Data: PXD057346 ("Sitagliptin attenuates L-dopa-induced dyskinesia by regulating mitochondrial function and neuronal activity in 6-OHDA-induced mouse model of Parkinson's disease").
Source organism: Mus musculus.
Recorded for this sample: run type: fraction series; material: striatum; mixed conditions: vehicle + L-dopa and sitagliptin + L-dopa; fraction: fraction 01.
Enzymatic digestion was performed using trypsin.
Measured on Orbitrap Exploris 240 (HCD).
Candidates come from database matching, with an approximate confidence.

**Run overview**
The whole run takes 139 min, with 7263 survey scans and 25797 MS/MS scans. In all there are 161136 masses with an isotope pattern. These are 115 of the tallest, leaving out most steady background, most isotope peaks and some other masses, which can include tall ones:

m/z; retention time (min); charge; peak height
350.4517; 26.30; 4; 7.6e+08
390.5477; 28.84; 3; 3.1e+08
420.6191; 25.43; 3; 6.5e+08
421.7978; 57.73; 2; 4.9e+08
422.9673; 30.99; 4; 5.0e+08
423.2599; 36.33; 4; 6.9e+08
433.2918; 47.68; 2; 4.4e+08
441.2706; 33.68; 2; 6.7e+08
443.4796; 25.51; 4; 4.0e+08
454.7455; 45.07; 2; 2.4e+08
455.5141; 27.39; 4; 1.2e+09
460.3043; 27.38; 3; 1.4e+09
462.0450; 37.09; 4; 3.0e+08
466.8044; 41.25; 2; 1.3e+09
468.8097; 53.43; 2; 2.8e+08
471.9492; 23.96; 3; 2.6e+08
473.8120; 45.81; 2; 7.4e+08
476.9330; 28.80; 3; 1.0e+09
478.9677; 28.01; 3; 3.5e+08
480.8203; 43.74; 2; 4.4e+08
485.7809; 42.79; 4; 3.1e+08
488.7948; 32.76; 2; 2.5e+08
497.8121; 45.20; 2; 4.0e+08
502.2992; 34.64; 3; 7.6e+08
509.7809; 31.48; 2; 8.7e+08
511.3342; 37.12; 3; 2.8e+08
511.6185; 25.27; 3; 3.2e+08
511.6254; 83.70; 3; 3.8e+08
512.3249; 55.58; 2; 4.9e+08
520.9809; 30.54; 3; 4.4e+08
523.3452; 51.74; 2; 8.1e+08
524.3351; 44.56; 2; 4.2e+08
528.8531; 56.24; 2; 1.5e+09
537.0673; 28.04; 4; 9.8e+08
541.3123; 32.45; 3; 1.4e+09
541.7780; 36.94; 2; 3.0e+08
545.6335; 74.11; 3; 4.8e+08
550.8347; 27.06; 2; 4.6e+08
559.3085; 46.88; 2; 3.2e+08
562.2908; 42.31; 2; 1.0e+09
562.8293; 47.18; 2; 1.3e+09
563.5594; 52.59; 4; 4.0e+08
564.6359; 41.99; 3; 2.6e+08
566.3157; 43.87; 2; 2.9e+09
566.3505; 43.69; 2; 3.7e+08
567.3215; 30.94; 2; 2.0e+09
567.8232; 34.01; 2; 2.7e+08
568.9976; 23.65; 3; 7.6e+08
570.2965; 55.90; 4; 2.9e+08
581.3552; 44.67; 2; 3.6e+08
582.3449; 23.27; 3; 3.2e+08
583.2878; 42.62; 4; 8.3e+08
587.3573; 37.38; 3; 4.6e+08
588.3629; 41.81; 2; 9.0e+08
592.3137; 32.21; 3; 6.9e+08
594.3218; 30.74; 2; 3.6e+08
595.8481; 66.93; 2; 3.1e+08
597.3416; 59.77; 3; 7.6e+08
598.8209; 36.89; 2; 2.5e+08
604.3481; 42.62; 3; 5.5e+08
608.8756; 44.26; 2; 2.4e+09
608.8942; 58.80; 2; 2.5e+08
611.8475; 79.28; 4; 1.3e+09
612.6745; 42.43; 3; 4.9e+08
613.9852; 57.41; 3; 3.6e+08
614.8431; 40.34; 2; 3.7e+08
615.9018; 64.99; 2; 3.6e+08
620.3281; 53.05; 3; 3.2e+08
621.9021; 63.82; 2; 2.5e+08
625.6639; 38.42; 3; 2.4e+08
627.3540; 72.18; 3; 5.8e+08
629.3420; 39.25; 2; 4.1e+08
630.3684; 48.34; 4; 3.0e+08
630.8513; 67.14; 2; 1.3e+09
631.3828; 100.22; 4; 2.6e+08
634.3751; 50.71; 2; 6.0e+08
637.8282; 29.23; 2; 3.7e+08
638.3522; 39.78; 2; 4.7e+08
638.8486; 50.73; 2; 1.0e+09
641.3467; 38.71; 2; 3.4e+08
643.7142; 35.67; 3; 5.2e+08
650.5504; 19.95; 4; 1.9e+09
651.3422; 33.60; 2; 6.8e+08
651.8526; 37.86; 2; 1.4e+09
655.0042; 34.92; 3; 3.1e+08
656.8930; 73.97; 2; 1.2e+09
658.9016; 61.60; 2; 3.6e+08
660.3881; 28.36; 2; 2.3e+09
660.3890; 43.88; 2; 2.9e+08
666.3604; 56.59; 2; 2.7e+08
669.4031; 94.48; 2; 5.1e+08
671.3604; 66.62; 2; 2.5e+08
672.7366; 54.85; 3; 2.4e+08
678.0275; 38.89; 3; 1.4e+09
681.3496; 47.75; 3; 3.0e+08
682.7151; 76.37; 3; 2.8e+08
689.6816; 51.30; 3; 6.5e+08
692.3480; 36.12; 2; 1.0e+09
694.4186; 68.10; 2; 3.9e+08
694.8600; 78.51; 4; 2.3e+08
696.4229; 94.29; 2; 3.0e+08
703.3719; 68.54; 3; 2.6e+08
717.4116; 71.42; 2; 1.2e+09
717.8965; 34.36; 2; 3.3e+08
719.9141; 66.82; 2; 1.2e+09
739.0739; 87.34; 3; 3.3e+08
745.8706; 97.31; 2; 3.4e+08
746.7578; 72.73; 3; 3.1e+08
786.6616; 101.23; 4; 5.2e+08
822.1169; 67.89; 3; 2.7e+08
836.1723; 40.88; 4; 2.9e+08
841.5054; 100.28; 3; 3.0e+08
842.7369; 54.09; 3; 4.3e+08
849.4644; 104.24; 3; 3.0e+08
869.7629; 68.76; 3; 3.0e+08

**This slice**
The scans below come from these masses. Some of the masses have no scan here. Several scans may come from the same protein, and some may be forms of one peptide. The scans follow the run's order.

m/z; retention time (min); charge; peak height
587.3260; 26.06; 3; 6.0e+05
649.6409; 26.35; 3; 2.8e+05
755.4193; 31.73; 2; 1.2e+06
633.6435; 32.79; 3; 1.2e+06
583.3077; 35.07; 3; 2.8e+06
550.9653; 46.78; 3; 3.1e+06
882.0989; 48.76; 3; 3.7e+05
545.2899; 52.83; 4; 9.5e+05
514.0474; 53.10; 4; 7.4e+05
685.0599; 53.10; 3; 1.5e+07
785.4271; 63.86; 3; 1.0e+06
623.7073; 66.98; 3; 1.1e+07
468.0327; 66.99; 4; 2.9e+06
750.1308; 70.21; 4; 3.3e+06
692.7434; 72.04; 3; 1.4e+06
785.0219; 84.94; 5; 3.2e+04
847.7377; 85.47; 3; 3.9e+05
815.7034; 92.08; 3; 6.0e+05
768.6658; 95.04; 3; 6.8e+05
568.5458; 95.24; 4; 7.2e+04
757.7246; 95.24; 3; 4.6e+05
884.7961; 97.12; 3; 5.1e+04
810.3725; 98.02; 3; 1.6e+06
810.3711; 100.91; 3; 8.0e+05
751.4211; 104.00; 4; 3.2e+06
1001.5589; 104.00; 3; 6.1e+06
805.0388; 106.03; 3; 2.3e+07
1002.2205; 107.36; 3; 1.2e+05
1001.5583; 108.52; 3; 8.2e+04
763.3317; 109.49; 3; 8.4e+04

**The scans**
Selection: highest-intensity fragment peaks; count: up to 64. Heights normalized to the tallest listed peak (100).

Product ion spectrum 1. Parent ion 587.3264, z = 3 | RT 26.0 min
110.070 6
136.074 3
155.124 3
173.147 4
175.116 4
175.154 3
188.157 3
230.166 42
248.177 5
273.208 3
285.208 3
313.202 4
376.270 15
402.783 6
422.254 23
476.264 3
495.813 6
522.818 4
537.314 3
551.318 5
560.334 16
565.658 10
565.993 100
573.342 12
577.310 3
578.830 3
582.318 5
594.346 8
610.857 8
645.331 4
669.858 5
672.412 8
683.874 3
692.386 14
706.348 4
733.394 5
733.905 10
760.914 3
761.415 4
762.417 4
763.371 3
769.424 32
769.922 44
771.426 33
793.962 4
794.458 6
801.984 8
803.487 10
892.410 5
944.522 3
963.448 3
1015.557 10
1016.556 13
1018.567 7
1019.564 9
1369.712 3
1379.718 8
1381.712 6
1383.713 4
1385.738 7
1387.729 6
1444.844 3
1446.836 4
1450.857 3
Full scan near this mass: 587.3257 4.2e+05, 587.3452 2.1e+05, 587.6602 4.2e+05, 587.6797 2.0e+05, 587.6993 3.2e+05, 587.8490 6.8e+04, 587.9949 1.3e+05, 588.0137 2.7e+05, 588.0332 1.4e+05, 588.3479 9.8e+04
Leading candidate: [TMT6plex]-M[Oxidation]YTEGEAK[TMT6plex]K[TMT6plex] (highly likely, 90%)
Protein: Acylphosphatase-2 (Acyp2, P56375)
Peak labels:
prec-CH4SO+++: 565.993
cleaved tag: 230.166
y6++: 560.334
y1: 376.270
y8++: 692.386
y7++: 610.857
y3++: 402.783
y5++: 495.813
b6-CH4SO: 892.410
b4-CH4SO: 706.348
b3-CH4SO: 577.310
b5-CH4SO: 763.371
b2-CH4SO: 476.264
b7-CH4SO: 963.448
y8-NH3++: 683.874
Y immonium: 136.074

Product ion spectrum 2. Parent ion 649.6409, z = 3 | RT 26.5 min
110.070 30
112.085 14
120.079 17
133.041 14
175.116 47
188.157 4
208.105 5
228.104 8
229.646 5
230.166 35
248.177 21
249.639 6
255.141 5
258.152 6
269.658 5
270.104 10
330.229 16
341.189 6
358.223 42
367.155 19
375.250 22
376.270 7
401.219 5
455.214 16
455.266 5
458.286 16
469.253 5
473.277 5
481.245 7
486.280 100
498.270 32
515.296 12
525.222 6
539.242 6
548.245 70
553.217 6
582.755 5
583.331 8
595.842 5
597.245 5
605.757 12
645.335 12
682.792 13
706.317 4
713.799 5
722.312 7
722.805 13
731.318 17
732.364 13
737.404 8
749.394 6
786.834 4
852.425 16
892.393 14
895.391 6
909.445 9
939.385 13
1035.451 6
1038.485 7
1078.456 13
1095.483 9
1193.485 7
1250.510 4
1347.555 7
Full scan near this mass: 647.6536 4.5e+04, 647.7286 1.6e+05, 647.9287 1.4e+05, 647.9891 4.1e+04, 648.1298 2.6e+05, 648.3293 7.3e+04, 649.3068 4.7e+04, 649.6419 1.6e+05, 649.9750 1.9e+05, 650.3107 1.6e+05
Leading candidate: [TMT6plex]-QQPPGN[Deamidated]GEC[Carbamidomethyl]SFPSRR (almost certain, 99%)
Protein: DISP complex protein LRCH3 (Lrch3, Q8BVU0)
Peak labels:
b2: 486.280
y9++: 548.245
y1: 175.116
b1: 358.223
cleaved tag: 230.166
y4-NH3: 498.270
int. PPGN[Deamidated]: 367.155
y13++: 731.318
F immonium: 120.079
b6: 852.425
a2: 458.286
y7++: 455.214
a1: 330.229
R-NH3 immonium: 112.085
C(cam) immonium: 133.041
y7-NH3: 892.393
y9-NH3: 1078.456
y12++: 682.792
y13-NH3++: 722.805
y6-NH3: 732.364
y10++: 605.757
y5-NH3: 645.335
y4: 515.296
int. PGN[Deamidated]: 270.104
y9: 1095.483
b7: 909.445
b5: 737.404
b3: 583.331
b8: 1038.485
y10-NH3: 1193.485
y12-NH3: 1347.555
y13-H2O++: 722.312
y4++: 258.152
int. PSR: 341.189
y9-H2O++: 539.242
int. PPGN[Deamidated]GE: 553.217
y6: 749.394
y4-NH3++: 249.639
y10-NH3++: 597.245
y3-NH3: 401.219
b2-NH3: 469.253
y11-NH3: 1250.510
y14-NH3++: 786.834

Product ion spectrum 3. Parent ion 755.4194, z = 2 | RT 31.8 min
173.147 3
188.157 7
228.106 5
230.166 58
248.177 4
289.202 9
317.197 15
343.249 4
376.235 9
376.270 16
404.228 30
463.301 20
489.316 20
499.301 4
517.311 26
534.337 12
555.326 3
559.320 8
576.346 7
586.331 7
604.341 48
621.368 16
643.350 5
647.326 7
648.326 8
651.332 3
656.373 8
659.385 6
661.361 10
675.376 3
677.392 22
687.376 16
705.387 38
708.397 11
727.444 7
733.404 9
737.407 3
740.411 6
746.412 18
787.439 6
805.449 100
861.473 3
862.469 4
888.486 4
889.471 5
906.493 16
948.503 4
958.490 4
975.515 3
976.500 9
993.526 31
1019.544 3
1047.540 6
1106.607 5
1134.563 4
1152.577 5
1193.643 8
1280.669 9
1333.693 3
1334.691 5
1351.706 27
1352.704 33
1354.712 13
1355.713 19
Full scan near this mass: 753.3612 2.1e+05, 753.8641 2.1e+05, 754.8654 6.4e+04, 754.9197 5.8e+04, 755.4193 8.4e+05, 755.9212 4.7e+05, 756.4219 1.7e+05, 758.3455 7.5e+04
Leading candidate: [TMT6plex]-SSLSTPSSASK[TMT6plex] (almost certain, 99%)
Protein: CD2-associated protein (Cd2ap, Q9JLQ0)
Peak labels:
y6: 805.449
cleaved tag: 230.166
b4: 604.341
b5: 705.387
y8: 993.526
b2: 404.228
b3: 517.311
a5: 677.392
a3: 489.316
y2: 463.301
prec-H2O++: 746.412
y1: 376.270
y4: 621.368
y7: 906.493
b5-H2O: 687.376
b1: 317.197
y3: 534.337
y5: 708.397
a2: 376.235
b8: 976.500
a1: 289.202
y10: 1193.643
b4-H2O: 586.331
a4: 576.346
y6-H2O: 787.439
b9: 1047.540
y9: 1106.607
b7: 889.471
a8: 948.503
b8-H2O: 958.490
b3-H2O: 499.301
b10: 1134.563
y7-H2O: 888.486
a7: 861.473
y8-H2O: 975.515
a9: 1019.544

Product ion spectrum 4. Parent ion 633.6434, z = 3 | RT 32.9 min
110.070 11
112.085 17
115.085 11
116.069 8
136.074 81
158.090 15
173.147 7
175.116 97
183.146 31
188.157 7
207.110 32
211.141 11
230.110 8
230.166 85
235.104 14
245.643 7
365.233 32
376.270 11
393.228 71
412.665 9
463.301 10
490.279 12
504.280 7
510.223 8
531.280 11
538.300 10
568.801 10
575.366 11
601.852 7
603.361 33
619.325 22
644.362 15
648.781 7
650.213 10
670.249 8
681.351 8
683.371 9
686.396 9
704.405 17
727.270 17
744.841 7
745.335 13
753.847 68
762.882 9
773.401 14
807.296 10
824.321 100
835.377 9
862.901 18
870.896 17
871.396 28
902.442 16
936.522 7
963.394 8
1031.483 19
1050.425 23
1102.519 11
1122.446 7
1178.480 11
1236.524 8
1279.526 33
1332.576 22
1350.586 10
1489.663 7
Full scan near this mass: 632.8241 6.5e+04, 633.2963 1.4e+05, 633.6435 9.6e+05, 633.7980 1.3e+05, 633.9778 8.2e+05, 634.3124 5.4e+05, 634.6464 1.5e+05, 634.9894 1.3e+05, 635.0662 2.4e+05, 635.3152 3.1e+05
Leading candidate: [TMT6plex]-YPITQSRPGC[Carbamidomethyl]YGDR (almost certain, 99%)
Protein: Neurocan core protein (Ncan, P55066)
Peak labels:
y7: 824.321
y1: 175.116
cleaved tag: 230.166
Y immonium: 136.074
b1: 393.228
y13++: 753.847
b3: 603.361
y11-NH3: 1279.526
a1: 365.233
int. PI-CO: 183.146
y9-NH3: 1050.425
b13++: 862.901
R-NH3 immonium: 112.085
y6: 727.270
b4: 704.405
y1-NH3: 158.090
y13-NH3++: 745.335
b2: 490.279
a3: 575.366
int. PI: 211.141
y10-NH3: 1178.480
int. PGC[Carbamidomethyl]YGD: 650.213
b7++: 538.300
y7-NH3: 807.296
b4-H2O: 686.396
y7++: 412.665
int. PITQSR: 683.371
y8-NH3: 963.394
int. TQ: 230.110
y5: 670.249
y4: 510.223
y13-NH3: 1489.663
y11++: 648.781
y13-H2O++: 744.841

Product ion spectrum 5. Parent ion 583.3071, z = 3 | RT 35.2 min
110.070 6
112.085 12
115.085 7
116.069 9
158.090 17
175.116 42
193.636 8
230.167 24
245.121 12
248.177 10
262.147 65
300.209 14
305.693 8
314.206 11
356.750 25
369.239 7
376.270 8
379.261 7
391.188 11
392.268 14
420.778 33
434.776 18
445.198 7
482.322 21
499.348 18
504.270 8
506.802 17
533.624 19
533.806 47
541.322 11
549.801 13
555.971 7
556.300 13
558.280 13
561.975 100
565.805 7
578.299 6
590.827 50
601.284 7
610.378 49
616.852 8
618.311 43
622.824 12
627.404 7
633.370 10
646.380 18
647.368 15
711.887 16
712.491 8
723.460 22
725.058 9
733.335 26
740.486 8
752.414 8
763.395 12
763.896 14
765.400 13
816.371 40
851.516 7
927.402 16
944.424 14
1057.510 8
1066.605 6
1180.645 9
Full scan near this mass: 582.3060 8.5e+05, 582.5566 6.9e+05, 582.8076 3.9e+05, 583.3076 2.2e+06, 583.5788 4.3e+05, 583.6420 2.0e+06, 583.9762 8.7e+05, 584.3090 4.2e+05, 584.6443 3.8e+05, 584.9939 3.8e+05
Leading candidate: [TMT6plex]-RLQLQM[Oxidation]DNLESR (almost certain, 99%)
Protein: Plexin-A1 (Plxna1, P70206) (or a close relative)
Peak labels:
prec-CH4SO+++: 561.975
y2: 262.147
b3-NH3: 610.378
y5: 618.311
y1: 175.116
y7-CH4SO: 816.371
y6: 733.335
cleaved tag: 230.167
b4-NH3: 723.460
b2-NH3: 482.322
b5++: 434.776
b2: 499.348
y1-NH3: 158.090
y8-CH4SO: 944.424
y2-NH3: 245.121
b8++: 622.824
R-NH3 immonium: 112.085
b3++: 314.206
y3: 391.188
b8-CH4SO: 1180.645
b3-NH3++: 305.693
y4: 504.270
b1++: 193.636
b4: 740.486
y9-CH4SO: 1057.510
a4: 712.491
b3: 627.404
b5-NH3: 851.516
y5-NH3: 601.284
b7++: 565.805
b7-CH4SO: 1066.605

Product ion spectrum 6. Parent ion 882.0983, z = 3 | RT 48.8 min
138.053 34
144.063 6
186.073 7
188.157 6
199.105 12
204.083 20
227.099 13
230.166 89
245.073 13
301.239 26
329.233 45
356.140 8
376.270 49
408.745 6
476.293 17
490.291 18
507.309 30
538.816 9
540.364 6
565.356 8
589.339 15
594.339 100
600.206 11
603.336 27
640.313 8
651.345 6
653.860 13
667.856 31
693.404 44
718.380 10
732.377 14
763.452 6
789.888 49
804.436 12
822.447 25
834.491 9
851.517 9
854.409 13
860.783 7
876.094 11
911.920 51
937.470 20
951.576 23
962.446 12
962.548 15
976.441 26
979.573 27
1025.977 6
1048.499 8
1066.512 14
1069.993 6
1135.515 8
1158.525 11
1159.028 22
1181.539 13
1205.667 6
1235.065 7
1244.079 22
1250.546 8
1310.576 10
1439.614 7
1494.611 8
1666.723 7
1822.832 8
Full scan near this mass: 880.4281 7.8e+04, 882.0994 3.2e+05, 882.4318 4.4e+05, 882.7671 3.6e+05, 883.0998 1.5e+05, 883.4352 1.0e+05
Leading candidate: [TMT6plex]-VPRPTAQPEEEDEDEVSMK[TMT6plex] (almost certain, 99%)
Protein: FK506-binding protein 15 (Fkbp15, Q6P9Q6)
Peak labels:
y3: 594.339
cleaved tag: 230.166
b14++: 911.920
y1: 376.270
b12++: 789.888
b1: 329.233
y4: 693.404
b10++: 667.856
y2: 507.309
b9++: 603.336
b7: 979.573
a1: 301.239
b15++: 976.441
y5: 822.447
a7: 951.576
y18++ iso1: 1159.028
y6: 937.470
b7++: 490.291
b7-NH3: 962.548
y7: 1066.512
b11++: 732.377
int. ED: 245.073
b13++: 854.409
y8: 1181.539
int. PE: 227.099
int. PT: 199.105
y5-H2O: 804.436
y18++: 1158.525
int. PEEED: 600.206
prec-H2O+++: 876.094
y9: 1310.576
b8++: 538.816
b6: 851.517
b6-NH3: 834.491
y7-H2O: 1048.499
b3-NH3: 565.356
b14: 1822.832
int. PEE: 356.140
y10: 1439.614
b5-NH3: 763.452
int. PRPTAQ: 651.345
b9: 1205.667
b16++: 1025.977

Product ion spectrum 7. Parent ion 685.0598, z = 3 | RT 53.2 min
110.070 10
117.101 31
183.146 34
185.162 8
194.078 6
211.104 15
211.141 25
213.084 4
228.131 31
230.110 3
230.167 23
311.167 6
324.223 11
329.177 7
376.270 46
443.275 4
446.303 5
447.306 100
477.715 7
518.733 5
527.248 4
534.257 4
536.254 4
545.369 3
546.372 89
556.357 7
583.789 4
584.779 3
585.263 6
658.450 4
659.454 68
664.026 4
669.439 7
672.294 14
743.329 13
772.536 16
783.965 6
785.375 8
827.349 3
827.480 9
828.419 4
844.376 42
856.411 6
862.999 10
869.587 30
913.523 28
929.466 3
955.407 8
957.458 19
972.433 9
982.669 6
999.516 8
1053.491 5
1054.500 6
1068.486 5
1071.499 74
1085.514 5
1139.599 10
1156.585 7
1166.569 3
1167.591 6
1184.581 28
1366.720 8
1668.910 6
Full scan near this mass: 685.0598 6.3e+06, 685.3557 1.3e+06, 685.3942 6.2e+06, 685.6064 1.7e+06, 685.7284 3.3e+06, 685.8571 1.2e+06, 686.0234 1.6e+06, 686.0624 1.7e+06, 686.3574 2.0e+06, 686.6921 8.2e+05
Leading candidate: VQTASGQRQDLPILVAK[TMT6plex] (almost certain, 99%)
Protein: Neurocan core protein (Ncan, P55066)
Peak labels:
y2: 447.306
y3: 546.372
b10: 1071.499
y4: 659.454
y1: 376.270
int. LP-CO: 183.146
b2: 228.131
y6: 869.587
y15++: 913.523
b11: 1184.581
int. LP: 211.141
cleaved tag: 230.167
y5: 772.536
b2-NH3: 211.104
int. LPI: 324.223
y14++: 862.999
y13++: 827.480
b3: 329.177
a11: 1156.585
b3-H2O: 311.167
y12++: 783.965
y7: 982.669
b10-H2O iso1: 1054.500
b10-H2O: 1053.491
b10-H2O++: 527.248
b11-H2O++: 583.789
b8: 828.419
b10++: 536.254
int. QT: 230.110
b11-H2O: 1166.569

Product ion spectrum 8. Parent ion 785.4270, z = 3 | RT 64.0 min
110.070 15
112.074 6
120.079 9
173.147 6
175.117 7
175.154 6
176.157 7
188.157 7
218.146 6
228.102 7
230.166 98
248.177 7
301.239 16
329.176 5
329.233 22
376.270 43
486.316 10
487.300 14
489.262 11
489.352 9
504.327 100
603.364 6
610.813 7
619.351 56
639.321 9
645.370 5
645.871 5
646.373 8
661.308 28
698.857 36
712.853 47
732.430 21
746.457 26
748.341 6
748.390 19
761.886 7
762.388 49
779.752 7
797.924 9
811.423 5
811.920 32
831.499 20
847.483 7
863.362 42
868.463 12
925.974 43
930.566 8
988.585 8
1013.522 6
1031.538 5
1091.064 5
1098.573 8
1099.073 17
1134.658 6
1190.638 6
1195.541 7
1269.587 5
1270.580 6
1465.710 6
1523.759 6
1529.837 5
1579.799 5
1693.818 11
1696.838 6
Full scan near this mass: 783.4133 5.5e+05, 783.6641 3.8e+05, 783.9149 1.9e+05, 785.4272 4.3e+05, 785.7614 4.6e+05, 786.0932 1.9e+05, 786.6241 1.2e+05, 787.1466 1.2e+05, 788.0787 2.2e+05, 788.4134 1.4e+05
Leading candidate: [TMT6plex]-VC[Carbamidomethyl]GDSDK[TMT6plex]GFVVIN[Deamidated]QK[TMT6plex] (almost certain, 99%)
Protein: T-complex protein 1 subunit zeta (Cct6a, P80317)
Peak labels:
y2: 504.327
cleaved tag: 230.166
y3: 619.351
b10++: 762.388
b9++: 712.853
b13++: 925.974
y1: 376.270
b6: 863.362
b11++: 811.920
b4: 661.308
y9++: 746.457
b1: 329.233
y4: 732.430
y5: 831.499
a1: 301.239
y2-NH3: 487.300
b12++: 868.463
b2: 489.262
y2-H2O: 486.316
b8++: 639.321
F immonium: 120.079
y6: 930.566
y11++: 847.483
b7++: 610.813
prec-NH3+++: 779.752
b5: 748.341
b10: 1523.759
y14++: 1013.522
y8: 1134.658

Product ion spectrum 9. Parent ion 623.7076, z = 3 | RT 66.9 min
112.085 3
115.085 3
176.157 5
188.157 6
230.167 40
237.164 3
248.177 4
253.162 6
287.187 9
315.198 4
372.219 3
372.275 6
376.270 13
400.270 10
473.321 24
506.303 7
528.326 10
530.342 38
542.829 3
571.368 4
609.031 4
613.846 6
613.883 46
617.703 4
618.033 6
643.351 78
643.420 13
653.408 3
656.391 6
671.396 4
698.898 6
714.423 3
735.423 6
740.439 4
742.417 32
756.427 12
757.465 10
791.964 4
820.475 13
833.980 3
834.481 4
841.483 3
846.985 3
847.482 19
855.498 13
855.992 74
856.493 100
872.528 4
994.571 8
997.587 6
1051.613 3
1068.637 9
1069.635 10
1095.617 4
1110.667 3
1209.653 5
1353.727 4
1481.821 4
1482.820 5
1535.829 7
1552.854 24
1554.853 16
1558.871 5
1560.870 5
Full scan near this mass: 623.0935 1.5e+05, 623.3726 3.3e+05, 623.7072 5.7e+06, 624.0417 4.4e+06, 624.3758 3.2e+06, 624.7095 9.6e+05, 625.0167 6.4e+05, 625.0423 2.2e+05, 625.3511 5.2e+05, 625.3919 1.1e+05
Leading candidate: [TMT6plex]-GLQDVLRTNLGPK[TMT6plex] (almost certain, 99%)
Protein: T-complex protein 1 subunit zeta (Cct6a, P80317)
Peak labels:
b4: 643.351
y9++: 613.883
cleaved tag: 230.167
y3: 530.342
b5: 742.417
y2: 473.321
y4: 643.420
y1: 376.270
b6: 855.498
b3: 528.326
b2: 400.270
y5: 757.465
b1: 287.187
b7-NH3: 994.571
b7++: 506.303
y11++: 735.423
y7-NH3: 997.587
b11++: 698.898
b9++: 613.846
prec-NH3+++: 618.033
a2: 372.275
b9-NH3: 1209.653
y5-NH3: 740.439
prec-H2O+++: 617.703
y10++: 671.396
y12++: 791.964
b8-NH3: 1095.617
R-NH3 immonium: 112.085
y2++: 237.164
a5: 714.423
y6-NH3: 841.483
y8-NH3: 1110.667

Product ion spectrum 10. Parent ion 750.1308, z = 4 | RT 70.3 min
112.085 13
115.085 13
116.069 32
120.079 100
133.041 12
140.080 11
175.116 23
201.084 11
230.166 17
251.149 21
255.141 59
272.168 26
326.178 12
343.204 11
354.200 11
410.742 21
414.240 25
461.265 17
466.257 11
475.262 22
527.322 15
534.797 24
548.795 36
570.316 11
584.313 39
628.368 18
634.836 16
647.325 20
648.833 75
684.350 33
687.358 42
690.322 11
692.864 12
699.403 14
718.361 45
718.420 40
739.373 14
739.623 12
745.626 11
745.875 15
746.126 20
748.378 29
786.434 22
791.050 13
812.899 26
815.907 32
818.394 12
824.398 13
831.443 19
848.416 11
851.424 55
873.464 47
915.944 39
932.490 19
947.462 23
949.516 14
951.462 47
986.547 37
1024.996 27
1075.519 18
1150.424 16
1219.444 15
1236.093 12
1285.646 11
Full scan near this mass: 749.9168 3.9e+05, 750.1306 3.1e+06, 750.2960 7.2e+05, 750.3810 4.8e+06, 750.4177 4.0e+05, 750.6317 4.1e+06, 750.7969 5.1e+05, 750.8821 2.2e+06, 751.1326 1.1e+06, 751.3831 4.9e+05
Leading candidate: [TMT6plex]-DRYALTFAEAQEAC[Carbamidomethyl]RLSSATIAAPR (almost certain, 99%)
Protein: Neurocan core protein (Ncan, P55066)
Peak labels:
F immonium: 120.079
b9++: 648.833
y2-NH3: 255.141
y16++: 851.424
y9: 873.464
y18++: 951.462
b4-NH3: 718.361
y13++: 687.358
b8++: 584.313
y17++: 915.944
y10: 986.547
b7++: 548.795
b10++: 684.350
y15++: 815.907
b11++: 748.378
y19++: 1024.996
b12++: 812.899
y2: 272.168
y4: 414.240
y1: 175.116
b6++: 475.262
y8: 786.434
b2++: 251.149
prec-NH3++++ iso1: 746.126
b3-NH3: 647.325
b5-NH3: 831.443
b6-NH3: 932.490
y6: 628.368
y20++: 1075.519
cleaved tag: 230.166
prec-NH3++++: 745.875
y5: 527.322
y7: 699.403
b6: 949.516
b11-H2O++: 739.373
R-NH3 immonium: 112.085
b20+++: 824.398
b20++: 1236.093
C(cam) immonium: 133.041
y3-NH3: 326.178
y3: 343.204
int. AE: 201.084
y12-NH3: 1285.646
b6-H2O++: 466.257
prec-H2O++++: 745.626
b13++: 848.416

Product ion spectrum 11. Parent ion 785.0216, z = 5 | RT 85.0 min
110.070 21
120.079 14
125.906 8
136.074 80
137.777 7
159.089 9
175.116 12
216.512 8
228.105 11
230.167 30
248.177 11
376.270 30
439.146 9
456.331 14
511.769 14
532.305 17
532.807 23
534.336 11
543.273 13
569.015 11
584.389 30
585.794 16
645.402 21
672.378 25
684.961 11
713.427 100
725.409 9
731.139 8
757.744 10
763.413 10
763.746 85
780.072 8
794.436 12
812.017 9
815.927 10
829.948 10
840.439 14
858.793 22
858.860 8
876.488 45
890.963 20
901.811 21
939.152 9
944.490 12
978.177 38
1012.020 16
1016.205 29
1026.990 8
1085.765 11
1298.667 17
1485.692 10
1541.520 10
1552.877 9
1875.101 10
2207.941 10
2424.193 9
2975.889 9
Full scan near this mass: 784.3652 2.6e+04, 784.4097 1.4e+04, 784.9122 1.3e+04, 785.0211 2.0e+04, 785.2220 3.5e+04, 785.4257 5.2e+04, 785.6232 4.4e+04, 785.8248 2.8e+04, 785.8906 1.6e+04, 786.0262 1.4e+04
Leading candidate: [TMT6plex]-ILQEYITQEGHK[TMT6plex]LETGAPRPPATVTNAVSWR (highly likely, 90%)
Protein: AP-1 complex subunit mu-1 (Ap1m1, P35585)
Peak labels:
b4: 713.427
Y immonium: 136.074
b5: 876.488
y25+++: 978.177
cleaved tag: 230.167
b3: 584.389
y22+++: 858.793
H immonium: 110.070
y23+++: 901.811
y17++: 890.963
y12: 1298.667
y19++: 1012.020
b2: 456.331
y16++: 840.439
y24+++: 944.490
y1: 175.116
W immonium: 159.089

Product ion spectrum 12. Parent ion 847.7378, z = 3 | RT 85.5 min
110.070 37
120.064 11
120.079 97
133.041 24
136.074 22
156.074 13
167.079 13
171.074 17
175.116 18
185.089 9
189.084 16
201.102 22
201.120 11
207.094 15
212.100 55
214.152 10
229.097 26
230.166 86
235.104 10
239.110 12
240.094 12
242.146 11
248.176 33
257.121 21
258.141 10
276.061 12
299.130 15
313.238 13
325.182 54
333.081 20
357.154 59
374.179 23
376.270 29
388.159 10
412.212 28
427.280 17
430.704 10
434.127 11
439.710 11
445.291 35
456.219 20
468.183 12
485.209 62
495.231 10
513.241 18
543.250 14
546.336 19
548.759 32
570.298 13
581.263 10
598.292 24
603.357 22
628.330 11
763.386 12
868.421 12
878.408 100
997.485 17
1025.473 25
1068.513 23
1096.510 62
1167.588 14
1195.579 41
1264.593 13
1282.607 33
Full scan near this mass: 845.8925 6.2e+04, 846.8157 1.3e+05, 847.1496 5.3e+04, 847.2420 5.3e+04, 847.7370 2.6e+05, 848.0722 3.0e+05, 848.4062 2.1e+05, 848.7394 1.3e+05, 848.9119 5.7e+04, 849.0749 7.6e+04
Leading candidate: K[TMT6plex]STGC[Carbamidomethyl]DFAVSPNLMPMQQIST (almost certain, 98%)
Protein: Succinyl-CoA:3-ketoacid coenzyme A transferase 1, mitochondrial (Oxct1, Q9D0K2)
Peak labels:
b6: 878.408
F immonium: 120.079
cleaved tag: 230.166
b8: 1096.510
int. PMQQ: 485.209
int. PMQ: 357.154
int. PNL: 325.182
b9: 1195.579
b2: 445.291
b10: 1282.607
b8++: 548.759
int. SPNL: 412.212
b7: 1025.473
b9++: 598.292
C(cam) immonium: 133.041
a8: 1068.513
b4: 603.357
int. PNLM: 456.219
int. GC[Carbamidomethyl]D: 333.081
b3: 546.336
b7++: 513.241
b2-H2O: 427.280
a7: 997.485
y2-H2O: 189.084
int. SPN: 299.130
y2: 207.094
a9: 1167.588
b10-H2O: 1264.593
b5: 763.386
y1: 120.064
int. TGC[Carbamidomethyl]D: 434.127
b6++: 439.710
int. MQQ: 388.159
int. AVS: 258.141
b6-H2O++: 430.704

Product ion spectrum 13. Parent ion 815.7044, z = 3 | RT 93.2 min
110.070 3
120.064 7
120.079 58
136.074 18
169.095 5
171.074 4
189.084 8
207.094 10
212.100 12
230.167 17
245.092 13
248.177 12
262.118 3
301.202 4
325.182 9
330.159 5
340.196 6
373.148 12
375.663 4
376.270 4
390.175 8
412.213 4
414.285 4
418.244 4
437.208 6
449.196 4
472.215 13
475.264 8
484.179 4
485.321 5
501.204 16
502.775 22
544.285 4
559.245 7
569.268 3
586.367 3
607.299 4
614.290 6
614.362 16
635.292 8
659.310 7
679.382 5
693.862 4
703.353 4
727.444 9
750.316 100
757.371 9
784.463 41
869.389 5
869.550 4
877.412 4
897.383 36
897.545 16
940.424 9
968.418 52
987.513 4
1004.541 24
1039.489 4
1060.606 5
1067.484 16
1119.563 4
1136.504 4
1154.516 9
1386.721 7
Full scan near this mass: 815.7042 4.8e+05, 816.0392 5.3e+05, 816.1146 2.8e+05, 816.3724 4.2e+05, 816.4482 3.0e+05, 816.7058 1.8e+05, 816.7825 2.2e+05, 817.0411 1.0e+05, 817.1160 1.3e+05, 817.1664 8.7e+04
Leading candidate: [TMT6plex]-STGC[Carbamidomethyl]DFAVSPNLM[Oxidation]PM[Oxidation]QQIST (almost certain, 99%)
Protein: Succinyl-CoA:3-ketoacid coenzyme A transferase 1, mitochondrial (Oxct1, Q9D0K2)
Peak labels:
b5: 750.316
F immonium: 120.079
b7: 968.418
b6: 897.383
cleaved tag: 230.167
b8: 1067.484
int. PM[Oxidation]QQ: 501.204
int. M[Oxidation]P: 245.092
int. PNLM[Oxidation]: 472.215
int. PM[Oxidation]Q: 373.148
int. PN: 212.100
y2: 207.094
int. PNL: 325.182
b9: 1154.516
a7: 940.424
y2-H2O: 189.084
b4: 635.292
b3: 475.264
y1: 120.064
int. PM[Oxidation]QQI: 614.290
a6: 869.389
a8: 1039.489
b9-H2O: 1136.504
a4: 607.299
b2: 418.244
int. SPNL: 412.213
int. PNLM[Oxidation]P: 569.268

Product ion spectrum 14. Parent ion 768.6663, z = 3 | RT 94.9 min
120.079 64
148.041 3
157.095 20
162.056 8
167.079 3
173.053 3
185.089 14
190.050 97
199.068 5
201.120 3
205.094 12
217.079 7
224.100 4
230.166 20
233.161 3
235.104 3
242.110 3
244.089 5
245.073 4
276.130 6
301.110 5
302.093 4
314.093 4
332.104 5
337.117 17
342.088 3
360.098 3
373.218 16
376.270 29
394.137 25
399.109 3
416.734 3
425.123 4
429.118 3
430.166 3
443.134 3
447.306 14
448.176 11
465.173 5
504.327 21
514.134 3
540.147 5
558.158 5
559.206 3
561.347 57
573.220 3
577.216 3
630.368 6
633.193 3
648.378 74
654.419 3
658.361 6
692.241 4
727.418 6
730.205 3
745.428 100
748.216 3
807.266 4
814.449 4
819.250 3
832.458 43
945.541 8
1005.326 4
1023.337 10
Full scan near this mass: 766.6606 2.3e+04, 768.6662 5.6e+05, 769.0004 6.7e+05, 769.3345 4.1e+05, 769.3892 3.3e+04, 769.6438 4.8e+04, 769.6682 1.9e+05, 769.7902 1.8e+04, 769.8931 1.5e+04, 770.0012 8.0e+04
Leading candidate: [Acetyl]-M[Oxidation]FGAGDEDDTDFLSPSGGAK[TMT6plex] (almost certain, 99%)
Protein: FK506-binding protein 15 (Fkbp15, Q6P9Q6)
Peak labels:
y6: 745.428
b1: 190.050
y5: 648.378
F immonium: 120.079
y4: 561.347
y7: 832.458
y1: 376.270
b3: 394.137
y3: 504.327
cleaved tag: 230.166
int. SP-CO: 157.095
b2: 337.117
y6++: 373.218
y2: 447.306
int. SP: 185.089
int. FG: 205.094
y8: 945.541
a1: 162.056
int. DT: 217.079
y6-H2O: 727.418
y5-H2O: 630.368
int. FGA: 276.130
int. DDT: 332.104
int. GAGD: 301.110
int. AGD: 244.089
b4: 465.173
int. DT-H2O: 199.068
int. PSG-H2O: 224.100
int. GDE: 302.093
int. DE: 245.073
int. DDT-H2O: 314.093
y7-H2O: 814.449
int. LS: 201.120
int. GD: 173.053
int. DED: 360.098
y7++: 416.734
int. SP-H2O: 167.079
b6-CH4SO: 573.220
int. DED-H2O: 342.088
int. PSG: 242.110

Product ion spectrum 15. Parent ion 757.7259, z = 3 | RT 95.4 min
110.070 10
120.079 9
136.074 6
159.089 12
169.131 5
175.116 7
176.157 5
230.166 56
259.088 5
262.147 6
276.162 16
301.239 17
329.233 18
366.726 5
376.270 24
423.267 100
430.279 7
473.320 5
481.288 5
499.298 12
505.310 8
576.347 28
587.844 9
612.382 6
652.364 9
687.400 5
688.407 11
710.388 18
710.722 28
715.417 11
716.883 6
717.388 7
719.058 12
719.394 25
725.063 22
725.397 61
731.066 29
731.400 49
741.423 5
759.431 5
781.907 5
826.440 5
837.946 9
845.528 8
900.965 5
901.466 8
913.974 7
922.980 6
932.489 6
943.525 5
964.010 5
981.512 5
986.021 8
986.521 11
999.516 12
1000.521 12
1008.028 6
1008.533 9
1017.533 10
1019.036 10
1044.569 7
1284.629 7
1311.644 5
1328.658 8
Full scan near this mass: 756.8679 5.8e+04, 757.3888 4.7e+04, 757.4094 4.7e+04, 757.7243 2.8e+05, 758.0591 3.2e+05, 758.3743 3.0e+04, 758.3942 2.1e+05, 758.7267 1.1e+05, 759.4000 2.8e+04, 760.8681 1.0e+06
Leading candidate: [TMT6plex]-VTS[Phospho]LEEELTDLRAEK[TMT6plex] (almost certain, 98%)
Protein: FK506-binding protein 15 (Fkbp15, Q6P9Q6)
Peak labels:
y5++: 423.267
cleaved tag: 230.166
y3: 576.347
y1: 376.270
prec-H3PO4+++: 725.063
b1: 329.233
a1: 301.239
b3-H3PO4: 499.298
y4-NH3: 715.417
y8++: 587.844
y9++: 652.364
y12++: 837.946
y2: 505.310
b10-H3PO4: 1328.658
y5: 845.528
b2: 430.279
y10++ iso1: 717.388
y7-NH3: 1044.569
b4-H3PO4: 612.382
y14-H3PO4++: 922.980
y10++: 716.883
b5-H3PO4: 741.423
y6-NH3: 943.525
int. EE: 259.088
y4++: 366.726

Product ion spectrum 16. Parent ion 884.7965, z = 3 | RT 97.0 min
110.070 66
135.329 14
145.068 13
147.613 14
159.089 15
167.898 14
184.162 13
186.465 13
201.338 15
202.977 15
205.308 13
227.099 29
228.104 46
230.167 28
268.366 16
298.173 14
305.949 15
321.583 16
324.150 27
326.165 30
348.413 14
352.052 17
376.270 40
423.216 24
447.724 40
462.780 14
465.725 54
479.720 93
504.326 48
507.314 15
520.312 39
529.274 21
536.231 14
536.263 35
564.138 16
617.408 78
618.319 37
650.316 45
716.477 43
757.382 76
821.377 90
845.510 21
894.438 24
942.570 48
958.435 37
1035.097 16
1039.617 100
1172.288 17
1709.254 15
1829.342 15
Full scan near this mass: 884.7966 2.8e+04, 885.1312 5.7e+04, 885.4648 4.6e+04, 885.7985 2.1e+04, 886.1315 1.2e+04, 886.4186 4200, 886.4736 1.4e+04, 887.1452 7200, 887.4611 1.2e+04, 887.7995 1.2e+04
Leading candidate: [TMT6plex]-TM[Oxidation]DIDHILDWQPPEVIQK[TMT6plex] (almost certain, 99%)
Protein: SEC14-like 3 (S. cerevisiae) (Sec14l3, Q5SQ27)
Peak labels:
y7: 1039.617
b6++: 479.720
b5: 821.377
y3: 617.408
b5-CH4SO: 757.382
H immonium: 110.070
y2: 504.326
y6: 942.570
b9++: 650.316
y4: 716.477
y1: 376.270
y7++: 520.312
b6: 958.435
b7++: 536.263
int. PEV: 326.165
int. PE: 227.099
cleaved tag: 230.167
int. PPE: 324.150
int. PPEV: 423.216
b6-CH4SO: 894.438
y5: 845.510
b3-CH4SO: 529.274
W immonium: 159.089
y6-H2O++: 462.780

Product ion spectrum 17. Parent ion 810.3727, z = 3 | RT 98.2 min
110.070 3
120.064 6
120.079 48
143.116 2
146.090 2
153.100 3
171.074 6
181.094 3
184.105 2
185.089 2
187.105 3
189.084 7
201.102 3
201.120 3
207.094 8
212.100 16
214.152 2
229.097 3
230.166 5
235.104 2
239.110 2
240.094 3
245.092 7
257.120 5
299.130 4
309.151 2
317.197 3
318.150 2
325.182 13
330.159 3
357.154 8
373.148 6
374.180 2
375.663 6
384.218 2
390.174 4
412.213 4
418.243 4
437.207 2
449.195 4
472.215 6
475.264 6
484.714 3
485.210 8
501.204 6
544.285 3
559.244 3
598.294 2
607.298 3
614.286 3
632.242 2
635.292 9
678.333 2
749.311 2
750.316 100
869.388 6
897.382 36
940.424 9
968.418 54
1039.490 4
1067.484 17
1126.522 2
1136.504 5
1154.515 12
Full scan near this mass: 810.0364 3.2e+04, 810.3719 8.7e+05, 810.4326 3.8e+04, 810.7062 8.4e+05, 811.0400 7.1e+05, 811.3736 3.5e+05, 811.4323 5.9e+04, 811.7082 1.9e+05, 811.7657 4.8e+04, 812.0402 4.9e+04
Against scan 13, this peptide measures about 16.00 Da lighter. Recurring here: that scan's b4, b5, b6, b7, b8, b9, y1 and y2.
Leading candidate: [TMT6plex]-STGC[Carbamidomethyl]DFAVSPNLM[Oxidation]PMQQIST (about even, 60%); else [TMT6plex]-STGC[Carbamidomethyl]DFAVSPNLMPM[Oxidation]QQIST (about even, 40%)
Same sequence; the site is what is uncertain.
Protein: Succinyl-CoA:3-ketoacid coenzyme A transferase 1, mitochondrial (Oxct1, Q9D0K2)
Peak labels for the leading candidate:
b5: 750.316
b7: 968.418
F immonium: 120.079
b6: 897.382
b8: 1067.484
int. PN: 212.100
int. PNL: 325.182
b9: 1154.515
b4: 635.292
a7: 940.424
int. PMQ: 357.154
y2: 207.094
int. PMQQ: 485.210
y2-H2O: 189.084
int. M[Oxidation]P: 245.092
a6: 869.388
int. PNLM[Oxidation]: 472.215
y1: 120.064
b3: 475.264
cleaved tag: 230.166
int. QQ: 257.120
b9-H2O: 1136.504
int. SPNL: 412.213
a8: 1039.490
b2: 418.243
int. SPN: 299.130
int. PM: 229.097
b1: 317.197
int. VS: 187.105
int. PM-CO: 201.102
int. IS: 201.120
a4: 607.298
int. PMQQI: 598.294
int. PN-CO: 184.105
int. SP: 185.089
a9: 1126.522

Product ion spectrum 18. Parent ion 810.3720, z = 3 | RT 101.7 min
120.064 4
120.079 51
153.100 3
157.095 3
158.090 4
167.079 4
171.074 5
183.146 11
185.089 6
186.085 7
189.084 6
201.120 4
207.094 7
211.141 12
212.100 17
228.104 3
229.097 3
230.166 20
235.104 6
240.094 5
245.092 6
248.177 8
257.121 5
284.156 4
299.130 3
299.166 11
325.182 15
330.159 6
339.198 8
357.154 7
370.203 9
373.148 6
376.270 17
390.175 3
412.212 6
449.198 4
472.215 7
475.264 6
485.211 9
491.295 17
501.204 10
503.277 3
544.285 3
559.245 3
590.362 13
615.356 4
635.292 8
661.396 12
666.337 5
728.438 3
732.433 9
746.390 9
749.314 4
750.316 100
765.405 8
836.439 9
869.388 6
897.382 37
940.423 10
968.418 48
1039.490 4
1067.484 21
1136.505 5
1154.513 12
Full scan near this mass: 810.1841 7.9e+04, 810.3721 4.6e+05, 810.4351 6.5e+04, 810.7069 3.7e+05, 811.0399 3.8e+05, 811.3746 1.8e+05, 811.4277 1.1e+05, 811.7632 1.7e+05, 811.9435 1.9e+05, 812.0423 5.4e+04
Against scan 13, this peptide measures about 16.00 Da lighter. Recurring here: that scan's b4, b5, b6, b7, b8, b9, y1 and y2.
Leading candidate: [TMT6plex]-STGC[Carbamidomethyl]DFAVSPNLM[Oxidation]PMQQIST (about even, 55%); else [TMT6plex]-STGC[Carbamidomethyl]DFAVSPNLMPM[Oxidation]QQIST (less likely, 35%)
Same sequence; the site is what is uncertain.
Protein: Succinyl-CoA:3-ketoacid coenzyme A transferase 1, mitochondrial (Oxct1, Q9D0K2)
Peak labels for the leading candidate:
b5: 750.316
F immonium: 120.079
b7: 968.418
b6: 897.382
b8: 1067.484
cleaved tag: 230.166
int. PN: 212.100
int. PNL: 325.182
b9: 1154.513
a7: 940.423
int. QQI: 370.203
int. PMQQ: 485.211
b4: 635.292
int. PNLM[Oxidation]: 472.215
int. PMQ: 357.154
y2: 207.094
y2-H2O: 189.084
int. SP: 185.089
int. SPNL: 412.212
b3: 475.264
int. M[Oxidation]P: 245.092
a6: 869.388
b9-H2O: 1136.505
int. QQ: 257.121
a8: 1039.490
int. IS: 201.120
int. VSP: 284.156
int. SP-H2O: 167.079
y1: 120.064
int. SP-CO: 157.095
int. PM: 229.097
int. SPN: 299.130

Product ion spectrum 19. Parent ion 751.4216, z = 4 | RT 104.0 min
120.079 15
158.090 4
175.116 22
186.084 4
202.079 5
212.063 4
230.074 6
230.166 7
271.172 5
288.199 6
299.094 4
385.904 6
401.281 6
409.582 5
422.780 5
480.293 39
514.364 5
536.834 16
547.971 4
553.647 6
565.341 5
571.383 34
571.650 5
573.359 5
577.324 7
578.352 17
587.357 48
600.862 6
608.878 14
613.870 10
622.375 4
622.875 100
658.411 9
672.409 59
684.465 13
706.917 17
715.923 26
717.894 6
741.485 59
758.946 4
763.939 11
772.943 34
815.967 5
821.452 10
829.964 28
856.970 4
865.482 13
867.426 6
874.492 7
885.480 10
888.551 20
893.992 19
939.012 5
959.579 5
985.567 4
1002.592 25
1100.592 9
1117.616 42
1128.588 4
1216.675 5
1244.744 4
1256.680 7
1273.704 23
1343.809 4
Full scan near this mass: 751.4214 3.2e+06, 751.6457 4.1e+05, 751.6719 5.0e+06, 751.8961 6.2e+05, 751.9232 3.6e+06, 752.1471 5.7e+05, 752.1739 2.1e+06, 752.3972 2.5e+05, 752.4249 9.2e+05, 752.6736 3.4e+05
Leading candidate: [TMT6plex]-TGVK[TMT6plex]DLTAVSNNAGVDNFGLGLLLR (almost certain, 99%)
Protein: Succinyl-CoA:3-ketoacid coenzyme A transferase 1, mitochondrial (Oxct1, Q9D0K2)
Peak labels:
b8++: 622.875
b9++: 672.409
y7: 741.485
b7++: 587.357
y10: 1117.616
b5++: 480.293
b11++: 772.943
y5: 571.383
b12++: 829.964
b10++: 715.923
y9: 1002.592
y12: 1273.704
y1: 175.116
y8: 888.551
b14++: 893.992
b7-H2O++: 578.352
b10-H2O++: 706.917
b6++: 536.834
F immonium: 120.079
b13++: 865.482
y6: 684.465
b11-H2O++: 763.939
b14-NH3++: 885.480
b12-NH3++: 821.452
b8-H2O++: 613.870
y10-NH3: 1100.592
y12-NH3: 1256.680
cleaved tag: 230.166
y3: 401.281
int. DN: 230.074
y2: 288.199
int. SN: 202.079
y11: 1216.675
y4: 514.364
b5: 959.579
y2-NH3: 271.172
b4++: 422.780
b13-NH3++: 856.970
y1-NH3: 158.090
b8: 1244.744
y9-NH3: 985.567
int. NA: 186.084
b9: 1343.809

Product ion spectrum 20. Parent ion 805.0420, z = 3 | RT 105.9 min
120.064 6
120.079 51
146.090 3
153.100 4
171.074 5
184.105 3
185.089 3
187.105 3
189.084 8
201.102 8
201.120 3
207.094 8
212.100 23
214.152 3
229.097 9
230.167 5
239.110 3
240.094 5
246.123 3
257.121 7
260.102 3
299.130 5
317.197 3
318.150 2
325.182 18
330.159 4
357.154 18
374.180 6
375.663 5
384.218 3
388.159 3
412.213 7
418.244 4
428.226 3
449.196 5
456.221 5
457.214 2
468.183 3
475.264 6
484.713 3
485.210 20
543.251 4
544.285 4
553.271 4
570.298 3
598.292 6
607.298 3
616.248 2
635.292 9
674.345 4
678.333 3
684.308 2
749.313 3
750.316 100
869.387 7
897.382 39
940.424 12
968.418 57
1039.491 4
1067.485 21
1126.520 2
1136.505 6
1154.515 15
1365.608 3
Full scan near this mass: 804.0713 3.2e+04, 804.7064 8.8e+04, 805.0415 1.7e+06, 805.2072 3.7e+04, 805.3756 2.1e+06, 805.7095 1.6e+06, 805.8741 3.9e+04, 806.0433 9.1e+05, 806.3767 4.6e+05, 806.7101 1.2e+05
Compared with scan 13, this peptide measures about 31.99 Da lighter. Shared peaks include that scan's b4, b5, b6, b7, b8, b9, y1 and y2.
Leading candidate: [TMT6plex]-STGC[Carbamidomethyl]DFAVSPNLMPMQQIST (almost certain, 99%)
Protein: Succinyl-CoA:3-ketoacid coenzyme A transferase 1, mitochondrial (Oxct1, Q9D0K2)
Peak labels:
b5: 750.316
b7: 968.418
F immonium: 120.079
b6: 897.382
int. PN: 212.100
b8: 1067.485
int. PMQQ: 485.210
int. PMQ: 357.154
int. PNL: 325.182
b9: 1154.515
a7: 940.424
b4: 635.292
int. MP: 229.097
int. MP-CO: 201.102
y2: 207.094
y2-H2O: 189.084
int. QQ: 257.121
int. SPNL: 412.213
a6: 869.387
b3: 475.264
b9-H2O: 1136.505
y1: 120.064
int. PMQQI: 598.292
int. PNLM: 456.221
cleaved tag: 230.167
int. SPN: 299.130
a8: 1039.491
int. PNLMP: 553.271
b2: 418.244
int. PN-CO: 184.105
b1: 317.197
int. VS: 187.105
int. MQ: 260.102
int. MQQ: 388.159
a4: 607.298
int. SP: 185.089
b11: 1365.608
int. IS: 201.120
a9: 1126.520
int. PNLMPM: 684.308

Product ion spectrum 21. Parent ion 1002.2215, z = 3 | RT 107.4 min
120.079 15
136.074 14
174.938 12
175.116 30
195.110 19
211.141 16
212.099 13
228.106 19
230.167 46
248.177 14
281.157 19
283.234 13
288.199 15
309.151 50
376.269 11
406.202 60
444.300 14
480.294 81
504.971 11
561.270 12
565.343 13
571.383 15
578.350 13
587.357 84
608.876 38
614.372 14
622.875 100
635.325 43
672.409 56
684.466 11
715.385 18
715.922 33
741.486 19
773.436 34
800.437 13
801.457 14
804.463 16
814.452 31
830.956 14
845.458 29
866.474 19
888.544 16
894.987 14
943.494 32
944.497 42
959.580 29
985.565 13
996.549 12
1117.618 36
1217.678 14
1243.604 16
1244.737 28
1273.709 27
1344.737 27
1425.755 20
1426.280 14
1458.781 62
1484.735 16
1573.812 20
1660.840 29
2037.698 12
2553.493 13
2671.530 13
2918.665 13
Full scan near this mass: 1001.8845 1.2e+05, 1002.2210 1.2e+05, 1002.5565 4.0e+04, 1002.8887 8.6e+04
Leading candidate: [TMT6plex]-TGVK[TMT6plex]DLTAVSN[Deamidated]NAGVDNFGLGLLLR with an M+1 precursor (highly likely, 90%)
Protein: Succinyl-CoA:3-ketoacid coenzyme A transferase 1, mitochondrial (Oxct1, Q9D0K2)
Peak labels:
b8++: 622.875
b7++: 587.357
b5++: 480.294
y14: 1458.781
b9++: 672.409
cleaved tag: 230.167
y10: 1117.618
b11++: 773.436
b10++: 715.922
y1: 175.116
y16: 1660.840
b5: 959.580
b8: 1244.737
y12: 1273.709
y13: 1344.737
y15: 1573.812
y7: 741.486
y5: 571.383
F immonium: 120.079
y2: 288.199
b7-H2O++: 578.350
y9-NH3: 985.565
y6: 684.466

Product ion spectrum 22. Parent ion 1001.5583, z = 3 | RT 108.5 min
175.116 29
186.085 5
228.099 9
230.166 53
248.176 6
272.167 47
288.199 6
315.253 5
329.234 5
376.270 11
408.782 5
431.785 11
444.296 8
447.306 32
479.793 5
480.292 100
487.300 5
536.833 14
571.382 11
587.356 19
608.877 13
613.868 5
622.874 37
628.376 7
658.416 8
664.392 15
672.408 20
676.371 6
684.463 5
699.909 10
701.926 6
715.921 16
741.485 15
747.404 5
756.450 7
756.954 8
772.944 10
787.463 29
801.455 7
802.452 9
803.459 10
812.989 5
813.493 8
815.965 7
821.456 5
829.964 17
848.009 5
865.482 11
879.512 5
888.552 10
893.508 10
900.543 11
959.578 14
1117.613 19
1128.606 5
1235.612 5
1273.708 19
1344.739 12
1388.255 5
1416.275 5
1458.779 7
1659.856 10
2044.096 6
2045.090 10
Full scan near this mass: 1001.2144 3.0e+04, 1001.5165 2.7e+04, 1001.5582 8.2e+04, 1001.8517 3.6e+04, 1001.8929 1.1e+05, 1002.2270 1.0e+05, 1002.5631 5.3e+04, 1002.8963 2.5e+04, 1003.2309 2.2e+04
The same neutral mass as scan 19, in a different charge state, but 5 min later. The peaks in common include scan 19's y1, y2, y5, y6, y7, y8, y10 and y12.
Leading candidate: [TMT6plex]-TGVK[TMT6plex]DLTAVSNNAGVDNFGLGLLLR (almost certain, 99%)
Protein: Succinyl-CoA:3-ketoacid coenzyme A transferase 1, mitochondrial (Oxct1, Q9D0K2)
Peak labels:
b5++: 480.292
cleaved tag: 230.166
b8++: 622.874
y1: 175.116
b9++: 672.408
y12: 1273.708
y10: 1117.613
b7++: 587.356
b12++: 829.964
b10++: 715.921
y7: 741.485
b5: 959.578
b6++: 536.833
y13: 1344.739
b13++: 865.482
y5: 571.382
y8: 888.552
y16: 1659.856
b11++: 772.944
y20 iso1: 2045.090
y14: 1458.779
y20: 2044.096
y2: 288.199
y6: 684.463
int. NA: 186.085
b12-NH3++: 821.456
b3: 487.300
b8-H2O++: 613.868

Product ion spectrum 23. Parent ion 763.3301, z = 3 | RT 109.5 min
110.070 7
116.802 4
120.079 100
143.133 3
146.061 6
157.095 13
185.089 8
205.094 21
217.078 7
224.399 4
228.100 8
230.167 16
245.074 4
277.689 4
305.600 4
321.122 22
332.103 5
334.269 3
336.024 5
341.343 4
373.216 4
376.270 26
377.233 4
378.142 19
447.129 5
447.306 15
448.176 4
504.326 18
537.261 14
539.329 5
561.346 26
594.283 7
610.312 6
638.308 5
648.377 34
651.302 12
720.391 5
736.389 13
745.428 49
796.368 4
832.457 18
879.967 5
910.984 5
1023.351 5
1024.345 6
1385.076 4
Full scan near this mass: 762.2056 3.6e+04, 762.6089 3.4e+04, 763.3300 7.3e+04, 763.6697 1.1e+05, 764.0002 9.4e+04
Relative to scan 14, the neutral mass is about 16.01 Da lighter. The peaks in common include that scan's y1, y2, y3, y4, y5, y6, y6++ and y7.
Leading candidate: [Acetyl]-MFGAGDEDDTDFLSPSGGAK[TMT6plex] (highly likely, 90%)
Protein: FK506-binding protein 15 (Fkbp15, Q6P9Q6)
Peak labels:
F immonium: 120.079
y6: 745.428
y5: 648.377
y4: 561.346
y1: 376.270
b2: 321.122
int. FG: 205.094
b3: 378.142
y3: 504.326
y7: 832.457
cleaved tag: 230.167
y2: 447.306
int. SP-CO: 157.095
int. SP: 185.089
int. DT: 217.078
a1: 146.061
int. DDTD: 447.129
int. DDT: 332.103
y6++: 373.216
int. DE: 245.074

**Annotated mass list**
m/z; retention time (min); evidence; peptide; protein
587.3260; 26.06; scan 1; [TMT6plex]-M[Oxidation]YTEGEAK[TMT6plex]K[TMT6plex]; Acyp2
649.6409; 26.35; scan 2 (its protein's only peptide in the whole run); [TMT6plex]-QQPPGN[Deamidated]GEC[Carbamidomethyl]SFPSRR; Lrch3 (rests on one peptide)
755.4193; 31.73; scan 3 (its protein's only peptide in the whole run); [TMT6plex]-SSLSTPSSASK[TMT6plex]; Cd2ap (rests on one peptide)
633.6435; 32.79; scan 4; [TMT6plex]-YPITQSRPGC[Carbamidomethyl]YGDR; Ncan
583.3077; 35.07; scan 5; [TMT6plex]-RLQLQM[Oxidation]DNLESR; Plxna1 (or a close relative)
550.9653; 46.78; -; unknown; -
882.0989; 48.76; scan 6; [TMT6plex]-VPRPTAQPEEEDEDEVSMK[TMT6plex]; Fkbp15
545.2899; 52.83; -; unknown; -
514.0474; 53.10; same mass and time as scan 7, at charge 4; VQTASGQRQDLPILVAK[TMT6plex]; Ncan
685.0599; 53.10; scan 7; VQTASGQRQDLPILVAK[TMT6plex]; Ncan
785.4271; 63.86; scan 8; [TMT6plex]-VC[Carbamidomethyl]GDSDK[TMT6plex]GFVVIN[Deamidated]QK[TMT6plex]; Cct6a
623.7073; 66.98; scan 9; [TMT6plex]-GLQDVLRTNLGPK[TMT6plex]; Cct6a
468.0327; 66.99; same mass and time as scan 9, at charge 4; [TMT6plex]-GLQDVLRTNLGPK[TMT6plex]; Cct6a
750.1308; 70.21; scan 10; [TMT6plex]-DRYALTFAEAQEAC[Carbamidomethyl]RLSSATIAAPR; Ncan
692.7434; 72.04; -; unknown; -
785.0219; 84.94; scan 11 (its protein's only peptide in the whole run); [TMT6plex]-ILQEYITQEGHK[TMT6plex]LETGAPRPPATVTNAVSWR; Ap1m1 (rests on one peptide)
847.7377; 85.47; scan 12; K[TMT6plex]STGC[Carbamidomethyl]DFAVSPNLMPMQQIST; Oxct1
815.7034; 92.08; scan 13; [TMT6plex]-STGC[Carbamidomethyl]DFAVSPNLM[Oxidation]PM[Oxidation]QQIST; Oxct1
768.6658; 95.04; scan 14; [Acetyl]-M[Oxidation]FGAGDEDDTDFLSPSGGAK[TMT6plex]; Fkbp15
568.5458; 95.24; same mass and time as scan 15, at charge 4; [TMT6plex]-VTS[Phospho]LEEELTDLRAEK[TMT6plex]; Fkbp15
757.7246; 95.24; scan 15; [TMT6plex]-VTS[Phospho]LEEELTDLRAEK[TMT6plex]; Fkbp15
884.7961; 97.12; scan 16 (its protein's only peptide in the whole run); [TMT6plex]-TM[Oxidation]DIDHILDWQPPEVIQK[TMT6plex]; Sec14l3 (rests on one peptide)
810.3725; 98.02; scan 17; [TMT6plex]-STGC[Carbamidomethyl]DFAVSPNLM[Oxidation]PMQQIST (site uncertain); Oxct1
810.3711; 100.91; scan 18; [TMT6plex]-STGC[Carbamidomethyl]DFAVSPNLM[Oxidation]PMQQIST (site uncertain); Oxct1
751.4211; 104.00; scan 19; [TMT6plex]-TGVK[TMT6plex]DLTAVSNNAGVDNFGLGLLLR; Oxct1
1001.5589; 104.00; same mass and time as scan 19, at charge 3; [TMT6plex]-TGVK[TMT6plex]DLTAVSNNAGVDNFGLGLLLR; Oxct1
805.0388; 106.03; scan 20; [TMT6plex]-STGC[Carbamidomethyl]DFAVSPNLMPMQQIST; Oxct1
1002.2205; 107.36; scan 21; [TMT6plex]-TGVK[TMT6plex]DLTAVSN[Deamidated]NAGVDNFGLGLLLR with an M+1 precursor; Oxct1
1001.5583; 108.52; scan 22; [TMT6plex]-TGVK[TMT6plex]DLTAVSNNAGVDNFGLGLLLR; Oxct1
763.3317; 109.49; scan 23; [Acetyl]-MFGAGDEDDTDFLSPSGGAK[TMT6plex]; Fkbp15

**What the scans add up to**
- Scans 4, 7 and 10: 3 peptides of Neurocan core protein (Ncan, P55066). These scans cover residues 80-96, 168-192 and 217-230 of its 1268 residues.
- Scans 6, 14, 15 and 23: 3 peptides of FK506-binding protein 15 (Fkbp15, Q6P9Q6). These scans cover residues 1-20, 720-734 and 1174-1192 of its 1216 residues.
- Scans 8 and 9: 2 peptides of T-complex protein 1 subunit zeta (Cct6a, P80317). These scans cover residues 29-41 and 281-295 of its 531 residues.
- Scans 12, 13, 17, 18, 19, 20, 21 and 22: 3 peptides of Succinyl-CoA:3-ketoacid coenzyme A transferase 1, mitochondrial (Oxct1, Q9D0K2). These scans cover residues 80-104 and 500-520 of its 520 residues.